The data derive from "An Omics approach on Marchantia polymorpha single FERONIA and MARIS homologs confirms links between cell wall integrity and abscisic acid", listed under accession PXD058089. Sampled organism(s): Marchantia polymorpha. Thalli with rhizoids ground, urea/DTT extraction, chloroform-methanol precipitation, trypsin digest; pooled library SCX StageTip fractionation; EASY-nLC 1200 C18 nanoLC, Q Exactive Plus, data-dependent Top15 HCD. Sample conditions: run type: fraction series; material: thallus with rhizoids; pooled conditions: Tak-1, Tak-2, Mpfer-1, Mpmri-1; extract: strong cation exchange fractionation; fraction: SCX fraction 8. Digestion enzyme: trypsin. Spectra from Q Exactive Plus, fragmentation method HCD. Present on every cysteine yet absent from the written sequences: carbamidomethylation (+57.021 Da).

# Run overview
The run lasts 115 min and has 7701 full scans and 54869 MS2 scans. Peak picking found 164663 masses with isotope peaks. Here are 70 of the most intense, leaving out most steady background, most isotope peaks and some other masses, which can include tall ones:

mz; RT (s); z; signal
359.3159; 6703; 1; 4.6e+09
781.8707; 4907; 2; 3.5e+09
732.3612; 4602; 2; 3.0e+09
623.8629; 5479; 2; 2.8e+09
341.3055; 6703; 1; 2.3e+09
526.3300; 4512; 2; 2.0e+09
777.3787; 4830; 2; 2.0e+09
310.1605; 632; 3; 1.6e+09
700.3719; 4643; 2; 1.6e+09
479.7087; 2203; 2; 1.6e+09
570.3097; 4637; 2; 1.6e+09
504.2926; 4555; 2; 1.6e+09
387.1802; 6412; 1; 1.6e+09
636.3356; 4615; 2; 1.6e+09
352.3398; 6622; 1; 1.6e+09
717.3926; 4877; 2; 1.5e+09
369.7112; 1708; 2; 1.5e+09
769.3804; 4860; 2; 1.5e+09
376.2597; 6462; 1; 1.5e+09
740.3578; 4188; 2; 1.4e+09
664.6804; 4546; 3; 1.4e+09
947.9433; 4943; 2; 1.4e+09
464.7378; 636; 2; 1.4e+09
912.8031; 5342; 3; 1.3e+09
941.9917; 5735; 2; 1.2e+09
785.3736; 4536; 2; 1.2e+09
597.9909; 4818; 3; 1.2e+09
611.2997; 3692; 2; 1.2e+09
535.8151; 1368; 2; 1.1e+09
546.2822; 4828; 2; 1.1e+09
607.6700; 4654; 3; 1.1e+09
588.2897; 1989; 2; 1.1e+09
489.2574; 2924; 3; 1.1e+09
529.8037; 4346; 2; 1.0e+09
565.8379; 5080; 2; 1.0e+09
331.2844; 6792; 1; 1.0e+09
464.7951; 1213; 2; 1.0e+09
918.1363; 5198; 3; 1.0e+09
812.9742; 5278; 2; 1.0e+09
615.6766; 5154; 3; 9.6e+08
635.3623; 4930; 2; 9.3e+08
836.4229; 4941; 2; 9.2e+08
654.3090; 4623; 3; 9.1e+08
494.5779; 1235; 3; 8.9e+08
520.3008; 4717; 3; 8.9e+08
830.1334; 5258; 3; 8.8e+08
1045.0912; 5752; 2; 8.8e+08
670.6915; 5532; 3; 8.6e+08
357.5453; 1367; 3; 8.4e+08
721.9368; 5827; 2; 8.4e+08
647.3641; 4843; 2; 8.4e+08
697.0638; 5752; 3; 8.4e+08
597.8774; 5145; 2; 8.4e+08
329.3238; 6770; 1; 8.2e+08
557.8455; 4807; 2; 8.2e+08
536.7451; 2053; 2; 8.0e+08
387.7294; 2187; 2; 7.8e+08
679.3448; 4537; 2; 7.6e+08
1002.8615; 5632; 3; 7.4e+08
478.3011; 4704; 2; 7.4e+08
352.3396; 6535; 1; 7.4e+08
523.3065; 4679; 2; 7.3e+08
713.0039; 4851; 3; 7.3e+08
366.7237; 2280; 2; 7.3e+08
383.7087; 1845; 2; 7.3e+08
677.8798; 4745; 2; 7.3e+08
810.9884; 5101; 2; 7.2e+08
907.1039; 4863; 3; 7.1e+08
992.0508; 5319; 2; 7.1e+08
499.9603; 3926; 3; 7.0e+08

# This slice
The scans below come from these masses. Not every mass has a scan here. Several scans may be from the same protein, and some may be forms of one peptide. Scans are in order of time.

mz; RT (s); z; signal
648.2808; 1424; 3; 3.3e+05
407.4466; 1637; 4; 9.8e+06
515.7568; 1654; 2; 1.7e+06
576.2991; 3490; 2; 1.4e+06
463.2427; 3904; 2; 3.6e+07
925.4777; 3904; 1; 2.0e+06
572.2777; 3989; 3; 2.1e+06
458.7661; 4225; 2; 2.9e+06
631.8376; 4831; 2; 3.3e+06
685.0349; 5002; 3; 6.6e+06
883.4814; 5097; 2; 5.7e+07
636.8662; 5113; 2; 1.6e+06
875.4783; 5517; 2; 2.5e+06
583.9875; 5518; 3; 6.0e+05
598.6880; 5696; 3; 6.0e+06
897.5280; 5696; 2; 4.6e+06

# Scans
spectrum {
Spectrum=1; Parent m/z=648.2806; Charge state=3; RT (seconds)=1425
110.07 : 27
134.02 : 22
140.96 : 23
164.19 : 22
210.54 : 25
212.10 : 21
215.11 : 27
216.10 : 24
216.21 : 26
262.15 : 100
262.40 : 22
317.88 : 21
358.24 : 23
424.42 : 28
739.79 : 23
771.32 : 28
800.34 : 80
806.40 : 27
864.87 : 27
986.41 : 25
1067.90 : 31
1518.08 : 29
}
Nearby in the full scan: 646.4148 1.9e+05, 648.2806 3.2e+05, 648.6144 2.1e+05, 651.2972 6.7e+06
Peptide candidates:
#1 GGTQSQNFHSQSGYSDSR, fairly confident, 90%
Peak assignments:
110.07,imm. H
216.10,b3
262.15,y2
771.32,y7
800.34,y14(2+)
986.41,y9

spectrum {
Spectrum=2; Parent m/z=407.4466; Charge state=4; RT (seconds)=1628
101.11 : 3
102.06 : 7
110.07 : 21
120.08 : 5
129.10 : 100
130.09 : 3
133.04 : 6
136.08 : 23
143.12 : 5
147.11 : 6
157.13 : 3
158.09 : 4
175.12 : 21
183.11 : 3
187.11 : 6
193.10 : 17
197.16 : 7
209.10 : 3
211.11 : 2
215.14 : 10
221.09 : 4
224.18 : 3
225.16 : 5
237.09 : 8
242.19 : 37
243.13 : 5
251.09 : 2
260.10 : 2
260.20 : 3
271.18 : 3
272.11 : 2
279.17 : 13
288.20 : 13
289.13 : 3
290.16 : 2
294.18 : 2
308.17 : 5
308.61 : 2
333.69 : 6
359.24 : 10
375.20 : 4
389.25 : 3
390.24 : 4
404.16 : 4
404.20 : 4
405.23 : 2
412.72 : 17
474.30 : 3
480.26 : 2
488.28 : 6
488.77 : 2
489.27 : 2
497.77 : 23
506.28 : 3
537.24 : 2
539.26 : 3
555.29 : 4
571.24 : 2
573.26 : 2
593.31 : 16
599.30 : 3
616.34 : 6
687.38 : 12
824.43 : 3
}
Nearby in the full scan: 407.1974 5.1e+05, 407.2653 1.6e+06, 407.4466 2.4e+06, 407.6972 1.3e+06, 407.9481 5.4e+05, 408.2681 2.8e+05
Peptide candidates: unidentified

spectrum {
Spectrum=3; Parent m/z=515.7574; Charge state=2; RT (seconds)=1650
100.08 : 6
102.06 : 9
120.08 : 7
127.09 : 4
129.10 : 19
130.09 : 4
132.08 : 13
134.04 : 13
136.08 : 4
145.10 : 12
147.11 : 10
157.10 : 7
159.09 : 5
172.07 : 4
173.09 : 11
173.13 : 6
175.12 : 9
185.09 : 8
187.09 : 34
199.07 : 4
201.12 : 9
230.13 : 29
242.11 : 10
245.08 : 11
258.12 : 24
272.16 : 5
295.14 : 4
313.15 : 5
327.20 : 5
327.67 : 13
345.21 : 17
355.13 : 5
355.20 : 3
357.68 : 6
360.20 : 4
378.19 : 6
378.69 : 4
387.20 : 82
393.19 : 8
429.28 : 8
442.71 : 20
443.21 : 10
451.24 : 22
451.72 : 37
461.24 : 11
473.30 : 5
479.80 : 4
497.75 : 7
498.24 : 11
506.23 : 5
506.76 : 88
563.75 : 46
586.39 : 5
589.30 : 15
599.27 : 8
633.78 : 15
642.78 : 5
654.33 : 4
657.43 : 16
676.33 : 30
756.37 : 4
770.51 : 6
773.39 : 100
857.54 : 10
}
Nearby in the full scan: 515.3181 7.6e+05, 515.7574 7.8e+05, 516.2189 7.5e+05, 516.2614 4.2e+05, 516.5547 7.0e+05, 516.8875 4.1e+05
Peptide candidates:
#1 AWPSQTQGR, confident, 99%
Peak assignments:
157.10,int. PS-CO
159.09,imm. W
175.12,y1
185.09,int. PS
230.13,a2
258.12,b2
295.14,int. PSQ-H2O
313.15,int. PSQ
360.20,y3
378.19,y7-H2O(2+)
378.69,y7-NH3(2+)
387.20,y7(2+)
461.24,y4
589.30,y5
676.33,y6
756.37,y7-NH3
773.39,y7
Probable second peptide in the scan: ATSLALKPTK [z=2] - y1 147.11, b2 173.09, y3 345.21, y4 473.30, y5 586.39, y6 657.43, y7 770.51, y8 857.54

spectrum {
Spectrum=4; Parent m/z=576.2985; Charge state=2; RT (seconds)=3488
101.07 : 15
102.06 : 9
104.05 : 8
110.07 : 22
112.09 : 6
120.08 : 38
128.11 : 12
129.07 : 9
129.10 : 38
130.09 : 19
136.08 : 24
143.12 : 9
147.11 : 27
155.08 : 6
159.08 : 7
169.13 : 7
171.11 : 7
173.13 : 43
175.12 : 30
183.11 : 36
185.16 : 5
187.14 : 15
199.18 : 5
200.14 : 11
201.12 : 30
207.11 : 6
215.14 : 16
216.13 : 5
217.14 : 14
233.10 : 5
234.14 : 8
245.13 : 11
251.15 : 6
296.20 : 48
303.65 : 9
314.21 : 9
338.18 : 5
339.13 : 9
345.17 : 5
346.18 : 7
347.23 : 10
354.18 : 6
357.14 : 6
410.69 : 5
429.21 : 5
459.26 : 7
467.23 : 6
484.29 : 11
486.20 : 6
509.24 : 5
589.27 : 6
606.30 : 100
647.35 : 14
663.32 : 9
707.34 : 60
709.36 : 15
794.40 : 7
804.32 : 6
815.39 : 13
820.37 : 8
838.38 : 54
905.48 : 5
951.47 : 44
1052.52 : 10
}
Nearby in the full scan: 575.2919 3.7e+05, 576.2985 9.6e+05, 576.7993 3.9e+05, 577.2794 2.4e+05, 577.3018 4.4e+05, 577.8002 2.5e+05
Peptide candidates:
#1 VTLMTPGNYR, confident, 99%
Peak assignments:
104.05,imm. M
112.09,imm. R-NH3
136.08,imm. Y
155.08,int. PG
173.13,a2
175.12,y1
183.11,b2-H2O
187.14,int. TL-CO
201.12,b2
215.14,int. TL
217.14,int. LM-CO
233.10,int. MT
245.13,int. LM
296.20,b3-H2O
303.65,y5(2+)
314.21,b3
338.18,y2
345.17,y6-H2O(2+)
346.18,int. TLM
354.18,y6(2+)
410.69,y7-H2O(2+)
467.23,y8-H2O(2+)
509.24,y4
589.27,y5-NH3
606.30,y5
707.34,y6
820.37,y7-H2O
838.38,y7
951.47,y8
1052.52,y9

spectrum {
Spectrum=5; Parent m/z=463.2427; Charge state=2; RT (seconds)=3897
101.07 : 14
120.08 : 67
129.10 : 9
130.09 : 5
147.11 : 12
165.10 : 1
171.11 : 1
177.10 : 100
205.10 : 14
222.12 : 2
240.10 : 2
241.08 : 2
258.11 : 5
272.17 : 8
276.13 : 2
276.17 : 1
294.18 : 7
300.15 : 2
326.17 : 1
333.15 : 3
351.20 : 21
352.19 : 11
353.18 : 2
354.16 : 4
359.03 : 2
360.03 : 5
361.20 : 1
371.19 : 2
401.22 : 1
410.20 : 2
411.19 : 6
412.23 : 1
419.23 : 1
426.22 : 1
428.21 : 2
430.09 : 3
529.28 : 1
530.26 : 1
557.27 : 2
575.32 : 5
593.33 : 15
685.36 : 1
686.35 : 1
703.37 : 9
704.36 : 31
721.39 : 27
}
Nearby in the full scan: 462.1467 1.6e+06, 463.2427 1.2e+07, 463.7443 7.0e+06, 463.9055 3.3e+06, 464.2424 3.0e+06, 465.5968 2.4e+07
Peptide candidates:
#1 GFQELGFK, confident, 99%
Peak assignments:
101.07,imm. Q
120.08,imm. F
129.10,y1-H2O
130.09,y1-NH3
147.11,y1
171.11,int. LG
177.10,a2
205.10,b2
240.10,int. QE-H2O
258.11,int. QE
276.13,int. FQ
276.17,y2-H2O
294.18,y2
300.15,int. ELG
333.15,b3
351.20,y3
352.19,y6-H2O(2+)
353.18,int. QEL-H2O
361.20,y6(2+)
371.19,int. QEL
426.22,y7-NH3(2+)
428.21,int. QELG
557.27,b5-H2O
575.32,y5-H2O
593.33,y5
703.37,y6-H2O
704.36,y6-NH3
721.39,y6

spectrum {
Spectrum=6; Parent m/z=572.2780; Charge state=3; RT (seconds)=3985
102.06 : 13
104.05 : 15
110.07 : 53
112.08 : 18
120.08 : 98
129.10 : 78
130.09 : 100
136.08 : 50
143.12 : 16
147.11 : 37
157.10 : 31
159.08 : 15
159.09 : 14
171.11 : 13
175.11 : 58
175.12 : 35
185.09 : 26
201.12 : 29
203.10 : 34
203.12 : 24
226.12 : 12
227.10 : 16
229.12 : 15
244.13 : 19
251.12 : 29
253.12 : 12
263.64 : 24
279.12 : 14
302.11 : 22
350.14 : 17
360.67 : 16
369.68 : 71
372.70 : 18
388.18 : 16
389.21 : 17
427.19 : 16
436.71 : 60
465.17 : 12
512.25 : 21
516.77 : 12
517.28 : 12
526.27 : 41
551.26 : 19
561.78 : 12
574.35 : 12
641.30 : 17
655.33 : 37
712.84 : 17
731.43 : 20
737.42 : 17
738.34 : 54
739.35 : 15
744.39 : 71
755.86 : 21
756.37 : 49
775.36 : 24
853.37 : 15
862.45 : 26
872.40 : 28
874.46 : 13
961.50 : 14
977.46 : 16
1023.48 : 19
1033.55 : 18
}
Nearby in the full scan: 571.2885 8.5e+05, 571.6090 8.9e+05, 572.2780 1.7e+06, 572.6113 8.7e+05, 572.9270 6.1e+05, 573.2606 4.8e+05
Peptide candidates:
#1 KDWYVGLDPDHVDR, confident, 99%
Peak assignments:
110.07,imm. H
136.08,imm. Y
159.09,imm. W
175.12,y1
226.12,b2-H2O
227.10,b2-NH3
244.13,b2
263.64,y4(2+)
360.67,y6-H2O(2+)
369.68,y6(2+)
389.21,y3
427.19,y7(2+)
465.17,int. DWY
512.25,y9(2+)
526.27,y4
561.78,y10(2+)
641.30,y5
738.34,y6
853.37,y7
862.45,b7
977.46,b8
1023.48,y9

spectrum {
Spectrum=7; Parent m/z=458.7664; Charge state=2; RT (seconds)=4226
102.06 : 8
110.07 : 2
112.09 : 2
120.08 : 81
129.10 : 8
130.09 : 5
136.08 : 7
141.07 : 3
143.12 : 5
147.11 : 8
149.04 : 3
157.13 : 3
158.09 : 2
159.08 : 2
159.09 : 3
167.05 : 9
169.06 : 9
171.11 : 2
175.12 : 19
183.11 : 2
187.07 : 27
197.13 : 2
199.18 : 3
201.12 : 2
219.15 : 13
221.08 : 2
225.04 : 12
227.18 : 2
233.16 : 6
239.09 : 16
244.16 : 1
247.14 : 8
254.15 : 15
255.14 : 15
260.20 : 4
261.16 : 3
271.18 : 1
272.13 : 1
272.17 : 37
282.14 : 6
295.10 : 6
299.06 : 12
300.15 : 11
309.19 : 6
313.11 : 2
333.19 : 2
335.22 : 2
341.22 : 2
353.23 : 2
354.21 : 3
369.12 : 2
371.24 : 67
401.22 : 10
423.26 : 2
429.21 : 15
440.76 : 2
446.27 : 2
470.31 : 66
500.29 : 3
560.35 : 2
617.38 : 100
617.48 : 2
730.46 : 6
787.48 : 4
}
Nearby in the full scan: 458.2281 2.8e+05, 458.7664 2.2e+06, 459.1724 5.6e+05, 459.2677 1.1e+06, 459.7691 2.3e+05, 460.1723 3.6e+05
Peptide candidates:
#1 EGIFVVPR, confident, 99%
Peak assignments:
102.06,a1
112.09,imm. R-NH3
120.08,imm. F
143.12,int. GI-CO
158.09,y1-NH3
159.08,a2
169.06,b2-H2O
171.11,int. GI
175.12,y1
187.07,b2
197.13,int. VP
219.15,int. FV-CO
233.16,int. IF-CO
247.14,int. FV
255.14,y2-NH3
261.16,int. IF
272.17,y2
282.14,b3-H2O
300.15,b3
309.19,y5(2+)
353.23,y3-H2O
354.21,y3-NH3
371.24,y3
429.21,b4-H2O
470.31,y4
617.38,y5
730.46,y6
787.48,y7

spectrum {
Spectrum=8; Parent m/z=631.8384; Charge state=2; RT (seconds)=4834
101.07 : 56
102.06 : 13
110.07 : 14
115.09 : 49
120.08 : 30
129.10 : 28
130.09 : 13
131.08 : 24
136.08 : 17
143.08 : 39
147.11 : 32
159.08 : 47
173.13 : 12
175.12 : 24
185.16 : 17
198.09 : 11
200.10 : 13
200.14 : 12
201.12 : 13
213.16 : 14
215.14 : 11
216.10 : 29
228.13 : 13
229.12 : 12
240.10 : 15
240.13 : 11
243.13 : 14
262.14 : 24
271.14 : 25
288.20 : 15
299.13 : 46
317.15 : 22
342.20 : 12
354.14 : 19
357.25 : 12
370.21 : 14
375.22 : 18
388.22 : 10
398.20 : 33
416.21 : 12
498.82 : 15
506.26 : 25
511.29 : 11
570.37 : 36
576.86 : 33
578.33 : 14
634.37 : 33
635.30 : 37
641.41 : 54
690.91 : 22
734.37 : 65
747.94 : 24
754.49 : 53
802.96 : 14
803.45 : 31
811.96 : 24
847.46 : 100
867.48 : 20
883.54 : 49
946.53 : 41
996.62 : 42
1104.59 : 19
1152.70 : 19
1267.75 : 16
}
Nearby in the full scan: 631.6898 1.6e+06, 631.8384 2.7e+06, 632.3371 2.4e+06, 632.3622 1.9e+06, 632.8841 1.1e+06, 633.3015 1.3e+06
Peptide candidates:
#1 TGGTVLVEMLDK, confident, 99%
Peak assignments:
102.06,imm. E
129.10,y1-H2O
130.09,y1-NH3
131.08,a2
147.11,y1
159.08,b2
198.09,b3-H2O
216.10,b3
262.14,y2
299.13,b4-H2O
317.15,b4
342.20,int. LVE
375.22,y3
388.22,a5
398.20,b5-H2O
416.21,b5
506.26,y4
511.29,b6-H2O
635.30,y5
734.37,y6
847.46,y7
946.53,y8
1104.59,y10

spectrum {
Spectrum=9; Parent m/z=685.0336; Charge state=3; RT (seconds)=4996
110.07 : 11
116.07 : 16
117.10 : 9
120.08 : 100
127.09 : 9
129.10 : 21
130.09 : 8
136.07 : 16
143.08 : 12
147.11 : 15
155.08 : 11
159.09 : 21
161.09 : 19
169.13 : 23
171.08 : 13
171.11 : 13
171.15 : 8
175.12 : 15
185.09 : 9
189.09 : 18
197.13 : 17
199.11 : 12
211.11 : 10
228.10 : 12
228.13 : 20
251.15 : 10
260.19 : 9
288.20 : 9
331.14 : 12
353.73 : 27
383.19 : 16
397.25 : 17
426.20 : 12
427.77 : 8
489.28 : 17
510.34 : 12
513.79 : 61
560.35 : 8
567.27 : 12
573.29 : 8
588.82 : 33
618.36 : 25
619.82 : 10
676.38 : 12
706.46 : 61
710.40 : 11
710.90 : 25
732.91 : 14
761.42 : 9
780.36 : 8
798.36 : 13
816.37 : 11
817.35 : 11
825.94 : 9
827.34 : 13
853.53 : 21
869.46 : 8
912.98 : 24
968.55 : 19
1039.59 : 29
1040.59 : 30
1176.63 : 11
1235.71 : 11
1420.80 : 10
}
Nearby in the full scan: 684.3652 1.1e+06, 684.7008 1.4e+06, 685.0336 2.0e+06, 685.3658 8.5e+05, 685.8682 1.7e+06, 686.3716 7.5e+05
Peptide candidates: no reliable match

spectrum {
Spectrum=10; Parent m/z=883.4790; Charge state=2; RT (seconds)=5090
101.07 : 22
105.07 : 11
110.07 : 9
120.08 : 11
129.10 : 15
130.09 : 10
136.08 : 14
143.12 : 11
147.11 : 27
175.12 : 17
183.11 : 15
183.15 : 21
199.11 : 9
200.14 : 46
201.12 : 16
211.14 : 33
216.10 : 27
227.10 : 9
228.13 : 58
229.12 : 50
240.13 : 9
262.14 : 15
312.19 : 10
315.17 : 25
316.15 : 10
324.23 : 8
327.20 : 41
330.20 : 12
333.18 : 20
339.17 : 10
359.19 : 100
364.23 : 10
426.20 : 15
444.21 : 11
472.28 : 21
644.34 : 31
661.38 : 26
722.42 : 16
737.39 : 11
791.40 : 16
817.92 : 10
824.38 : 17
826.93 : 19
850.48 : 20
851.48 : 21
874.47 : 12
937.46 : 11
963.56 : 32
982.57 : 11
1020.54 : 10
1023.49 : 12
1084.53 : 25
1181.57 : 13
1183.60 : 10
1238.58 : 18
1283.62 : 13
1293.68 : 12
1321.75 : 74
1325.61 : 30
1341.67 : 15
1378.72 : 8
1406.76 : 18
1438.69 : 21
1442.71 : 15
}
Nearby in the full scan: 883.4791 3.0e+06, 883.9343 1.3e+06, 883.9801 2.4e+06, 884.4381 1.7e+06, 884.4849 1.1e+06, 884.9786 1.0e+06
Peptide candidates:
#1 LPLTGTVFISM[Oxidation]NDLTK, fairly confident, 90%
Peak assignments:
120.08,imm. F
129.10,y1-H2O
130.09,y1-NH3
147.11,y1
183.15,a2
211.14,b2
324.23,b3
817.92,y15-H2O(2+)
824.38,y7
826.93,y15(2+)
851.48,prec-CH4SO(2+)
874.47,prec-H2O(2+)
937.46,y8
1020.54,y9-CH4SO
1084.53,y9
1183.60,y10
1341.67,y12
1378.72,y13-CH4SO
1442.71,y13
Probable second peptide in the scan: LDSQPELFIHIIPDK [z=2] - b2 229.12, y2 262.14, b3 316.15, y3 359.19, b4 444.21, y4 472.28, y6 722.42, y8 982.57, b11 1293.68, y11 1321.75, b12 1406.76

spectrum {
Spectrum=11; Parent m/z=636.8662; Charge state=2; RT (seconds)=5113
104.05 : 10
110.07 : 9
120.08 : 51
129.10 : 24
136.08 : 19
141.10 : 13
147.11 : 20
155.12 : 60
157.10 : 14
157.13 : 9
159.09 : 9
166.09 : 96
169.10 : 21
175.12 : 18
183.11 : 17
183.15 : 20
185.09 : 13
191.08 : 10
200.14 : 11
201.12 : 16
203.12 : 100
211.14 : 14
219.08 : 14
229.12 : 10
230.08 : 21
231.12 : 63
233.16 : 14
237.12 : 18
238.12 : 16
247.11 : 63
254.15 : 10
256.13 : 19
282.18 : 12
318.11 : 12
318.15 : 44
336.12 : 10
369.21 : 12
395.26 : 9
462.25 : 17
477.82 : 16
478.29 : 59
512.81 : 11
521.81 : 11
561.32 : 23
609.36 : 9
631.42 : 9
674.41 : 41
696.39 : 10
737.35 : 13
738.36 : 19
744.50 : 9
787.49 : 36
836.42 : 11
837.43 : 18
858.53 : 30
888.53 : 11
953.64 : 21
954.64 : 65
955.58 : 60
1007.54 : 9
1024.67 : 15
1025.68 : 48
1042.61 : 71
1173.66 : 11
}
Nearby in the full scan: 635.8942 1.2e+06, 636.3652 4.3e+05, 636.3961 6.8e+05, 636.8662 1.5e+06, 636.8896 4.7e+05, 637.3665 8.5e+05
Peptide candidates:
#1 VMSPALLVDLSK, confident, 99%
Peak assignments:
104.05,imm. M
129.10,y1-H2O
147.11,y1
203.12,a2
231.12,b2
238.12,int. SPA-H2O
256.13,int. SPA
282.18,int. PAL
318.15,b3
369.21,int. SPAL
395.26,int. PALL
462.25,y4
478.29,y9(2+)
512.81,y10-H2O(2+)
521.81,y10(2+)
561.32,y5
609.36,int. PALLVD
674.41,y6
787.49,y7
858.53,y8
955.58,y9
1042.61,y10
1173.66,y11

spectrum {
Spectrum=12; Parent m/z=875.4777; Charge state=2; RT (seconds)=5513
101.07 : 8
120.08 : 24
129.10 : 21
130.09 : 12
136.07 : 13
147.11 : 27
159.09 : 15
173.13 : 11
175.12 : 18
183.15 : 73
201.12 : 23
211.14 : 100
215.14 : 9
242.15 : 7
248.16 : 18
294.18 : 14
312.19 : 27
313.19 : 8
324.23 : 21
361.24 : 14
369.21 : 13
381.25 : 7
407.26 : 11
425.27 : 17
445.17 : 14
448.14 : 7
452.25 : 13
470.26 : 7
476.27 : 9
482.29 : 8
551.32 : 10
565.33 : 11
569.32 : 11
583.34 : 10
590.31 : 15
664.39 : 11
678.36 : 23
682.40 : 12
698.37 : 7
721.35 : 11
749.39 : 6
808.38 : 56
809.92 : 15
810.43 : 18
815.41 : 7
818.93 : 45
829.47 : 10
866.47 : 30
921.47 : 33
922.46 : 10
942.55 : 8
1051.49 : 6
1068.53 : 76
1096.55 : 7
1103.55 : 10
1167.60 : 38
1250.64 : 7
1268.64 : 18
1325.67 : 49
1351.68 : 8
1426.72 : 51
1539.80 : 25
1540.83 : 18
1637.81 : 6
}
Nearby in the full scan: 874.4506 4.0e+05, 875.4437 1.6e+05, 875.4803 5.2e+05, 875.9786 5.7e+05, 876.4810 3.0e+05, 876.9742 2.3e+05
Relative to scan 10, this peptide measures about 16.00 Da lighter. The peaks in common include scan 10's b2, b3 and y1. Shifted by that mass: that scan's y7 to 808.38, y8 to 921.47, y9 to 1068.53, y10 to 1167.60, y12 to 1325.67.
Peptide candidates:
#1 LPLTGTVFISMNDLTK, confident, 99%
Peak assignments:
120.08,imm. F
129.10,y1-H2O
130.09,y1-NH3
147.11,y1
173.13,int. TV-CO
183.15,a2
201.12,int. TV
211.14,b2
215.14,int. LT
248.16,y2
294.18,int. PLT-H2O
312.19,int. PLT
324.23,b3
361.24,y3
369.21,int. PLTG
407.26,b4-H2O
425.27,b4
448.14,int. SMND
470.26,int. PLTGT
476.27,y4
482.29,b5
565.33,b6-H2O
569.32,int. PLTGTV
583.34,b6
590.31,y5
664.39,b7-H2O
721.35,y6
808.38,y7
809.92,y15-H2O(2+)
810.43,y15-H2O(2+)+i
818.93,y15(2+)
829.47,b8
866.47,prec-H2O(2+)
921.47,y8
942.55,b9
1068.53,y9
1167.60,y10
1250.64,y11-H2O
1268.64,y11
1325.67,y12
1426.72,y13
1539.80,y14

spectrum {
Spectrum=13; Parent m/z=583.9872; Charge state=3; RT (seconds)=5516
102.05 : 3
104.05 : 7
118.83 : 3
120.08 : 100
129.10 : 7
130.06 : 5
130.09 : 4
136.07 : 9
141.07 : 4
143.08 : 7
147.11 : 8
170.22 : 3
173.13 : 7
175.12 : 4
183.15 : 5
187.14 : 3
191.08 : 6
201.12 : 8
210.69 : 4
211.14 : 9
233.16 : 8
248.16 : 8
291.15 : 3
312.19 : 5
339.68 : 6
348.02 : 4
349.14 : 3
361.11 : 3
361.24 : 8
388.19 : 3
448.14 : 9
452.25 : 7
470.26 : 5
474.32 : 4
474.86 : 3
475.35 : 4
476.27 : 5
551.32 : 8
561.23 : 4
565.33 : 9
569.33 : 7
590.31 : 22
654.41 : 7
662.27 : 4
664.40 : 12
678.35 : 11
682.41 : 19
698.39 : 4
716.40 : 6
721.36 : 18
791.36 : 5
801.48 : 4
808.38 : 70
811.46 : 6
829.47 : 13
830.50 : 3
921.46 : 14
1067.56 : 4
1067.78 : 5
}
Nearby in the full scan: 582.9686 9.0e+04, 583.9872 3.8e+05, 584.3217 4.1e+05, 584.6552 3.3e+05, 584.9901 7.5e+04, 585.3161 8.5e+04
The same neutral mass as scan 12, in a different charge state and at about the same time. Recurring here: scan 12's y1, y2, y3, y4, y5, y6, y7 and y8.
Peptide candidates:
#1 LPLTGTVFISMNDLTK, confident, 99%
Peak assignments:
104.05,imm. M
120.08,imm. F
129.10,y1-H2O
130.09,y1-NH3
147.11,y1
173.13,int. TV-CO
183.15,a2
201.12,int. TV
211.14,b2
248.16,y2
312.19,int. PLT
361.11,int. MND
361.24,y3
448.14,int. SMND
470.26,int. PLTGT
476.27,y4
565.33,b6-H2O
569.33,int. PLTGTV
590.31,y5
654.41,a7
664.40,b7-H2O
682.41,b7
721.36,y6
791.36,y7-NH3
801.48,a8
808.38,y7
811.46,b8-H2O
829.47,b8
921.46,y8

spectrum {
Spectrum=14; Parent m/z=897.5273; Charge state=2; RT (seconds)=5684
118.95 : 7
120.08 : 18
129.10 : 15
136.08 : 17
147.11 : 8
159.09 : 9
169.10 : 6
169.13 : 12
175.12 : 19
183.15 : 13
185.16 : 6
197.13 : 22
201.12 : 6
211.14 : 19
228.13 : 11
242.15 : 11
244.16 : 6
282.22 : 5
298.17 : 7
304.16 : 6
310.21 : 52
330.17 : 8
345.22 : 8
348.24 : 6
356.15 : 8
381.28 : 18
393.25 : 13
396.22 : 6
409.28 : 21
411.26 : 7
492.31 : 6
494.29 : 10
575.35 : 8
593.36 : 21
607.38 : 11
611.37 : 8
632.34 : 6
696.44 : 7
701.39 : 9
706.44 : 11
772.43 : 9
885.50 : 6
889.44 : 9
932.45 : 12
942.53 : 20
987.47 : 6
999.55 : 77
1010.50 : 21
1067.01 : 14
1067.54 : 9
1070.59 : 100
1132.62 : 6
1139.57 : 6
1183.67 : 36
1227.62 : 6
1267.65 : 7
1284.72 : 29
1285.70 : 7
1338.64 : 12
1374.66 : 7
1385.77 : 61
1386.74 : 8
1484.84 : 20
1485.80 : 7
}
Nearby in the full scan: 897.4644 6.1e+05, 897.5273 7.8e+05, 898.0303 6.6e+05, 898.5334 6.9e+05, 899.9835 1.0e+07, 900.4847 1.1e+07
Peptide candidates:
#1 VPIVTTIAGGLANLEAVR, confident, 99%
Peak assignments:
169.13,a2
175.12,y1
183.15,int. PI-CO
197.13,b2
201.12,int. VT
211.14,int. PI
228.13,int. NL
242.15,int. IAG
282.22,a3
310.21,b3
345.22,y3
381.28,a4
409.28,b4
411.26,int. PIVT
492.31,b5-H2O
593.36,b6-H2O
611.37,b6
701.39,y6
706.44,b7-H2O
772.43,y7
885.50,y8
942.53,y9
999.55,y10
1070.59,y11
1183.67,y12
1284.72,y13
1385.77,y14
1484.84,y15

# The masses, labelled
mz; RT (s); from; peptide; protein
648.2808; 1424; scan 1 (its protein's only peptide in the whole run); GGTQSQNFHSQSGYSDSR; RING-type domain-containing protein (A0AAF6AZP0) (rests on one peptide)
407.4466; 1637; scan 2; unknown; -
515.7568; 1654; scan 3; AWPSQTQGR; Uncharacterized protein (A0A176WPU4)
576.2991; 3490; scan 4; VTLMTPGNYR; Uncharacterized protein (A0A176WPU4)
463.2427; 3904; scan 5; GFQELGFK; Carbamoyl phosphate synthase arginine-specific large chain, chloroplastic (A0A176WNZ6)
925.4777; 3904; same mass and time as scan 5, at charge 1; GFQELGFK; Carbamoyl phosphate synthase arginine-specific large chain, chloroplastic (A0A176WNZ6)
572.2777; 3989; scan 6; KDWYVGLDPDHVDR; Uncharacterized protein (A0A176WPU4)
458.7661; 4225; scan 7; EGIFVVPR; Uncharacterized protein (A0A176WPU4)
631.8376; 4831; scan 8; TGGTVLVEMLDK; Uncharacterized protein (A0A176WPU4)
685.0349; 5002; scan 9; unknown; -
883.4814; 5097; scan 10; LPLTGTVFISM[Oxidation]NDLTK; Carbamoyl phosphate synthase arginine-specific large chain, chloroplastic (A0A176WNZ6)
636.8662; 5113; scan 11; VMSPALLVDLSK; Uncharacterized protein (A0A176WPU4)
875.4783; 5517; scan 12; LPLTGTVFISMNDLTK; Carbamoyl phosphate synthase arginine-specific large chain, chloroplastic (A0A176WNZ6)
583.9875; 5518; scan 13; LPLTGTVFISMNDLTK; Carbamoyl phosphate synthase arginine-specific large chain, chloroplastic (A0A176WNZ6)
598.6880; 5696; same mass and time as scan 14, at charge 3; VPIVTTIAGGLANLEAVR; Carbamoyl phosphate synthase arginine-specific large chain, chloroplastic (A0A176WNZ6)
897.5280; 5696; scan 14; VPIVTTIAGGLANLEAVR; Carbamoyl phosphate synthase arginine-specific large chain, chloroplastic (A0A176WNZ6)

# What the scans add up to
- Scans 3, 4, 6, 7, 8 and 11: 6 peptides of Uncharacterized protein (AXG93_4461s1170, A0A176WPU4). These scans cover residues 197-210, 670-681, 759-767, 777-784, 820-829 and 857-868 of its 1329 residues.
- Scans 5, 10, 12, 13 and 14: 3 peptides of Carbamoyl phosphate synthase arginine-specific large chain, chloroplastic (AXG93_1587s1090, A0A176WNZ6). These scans cover residues 1068-1083, 1092-1099 and 1168-1185 of its 1210 residues.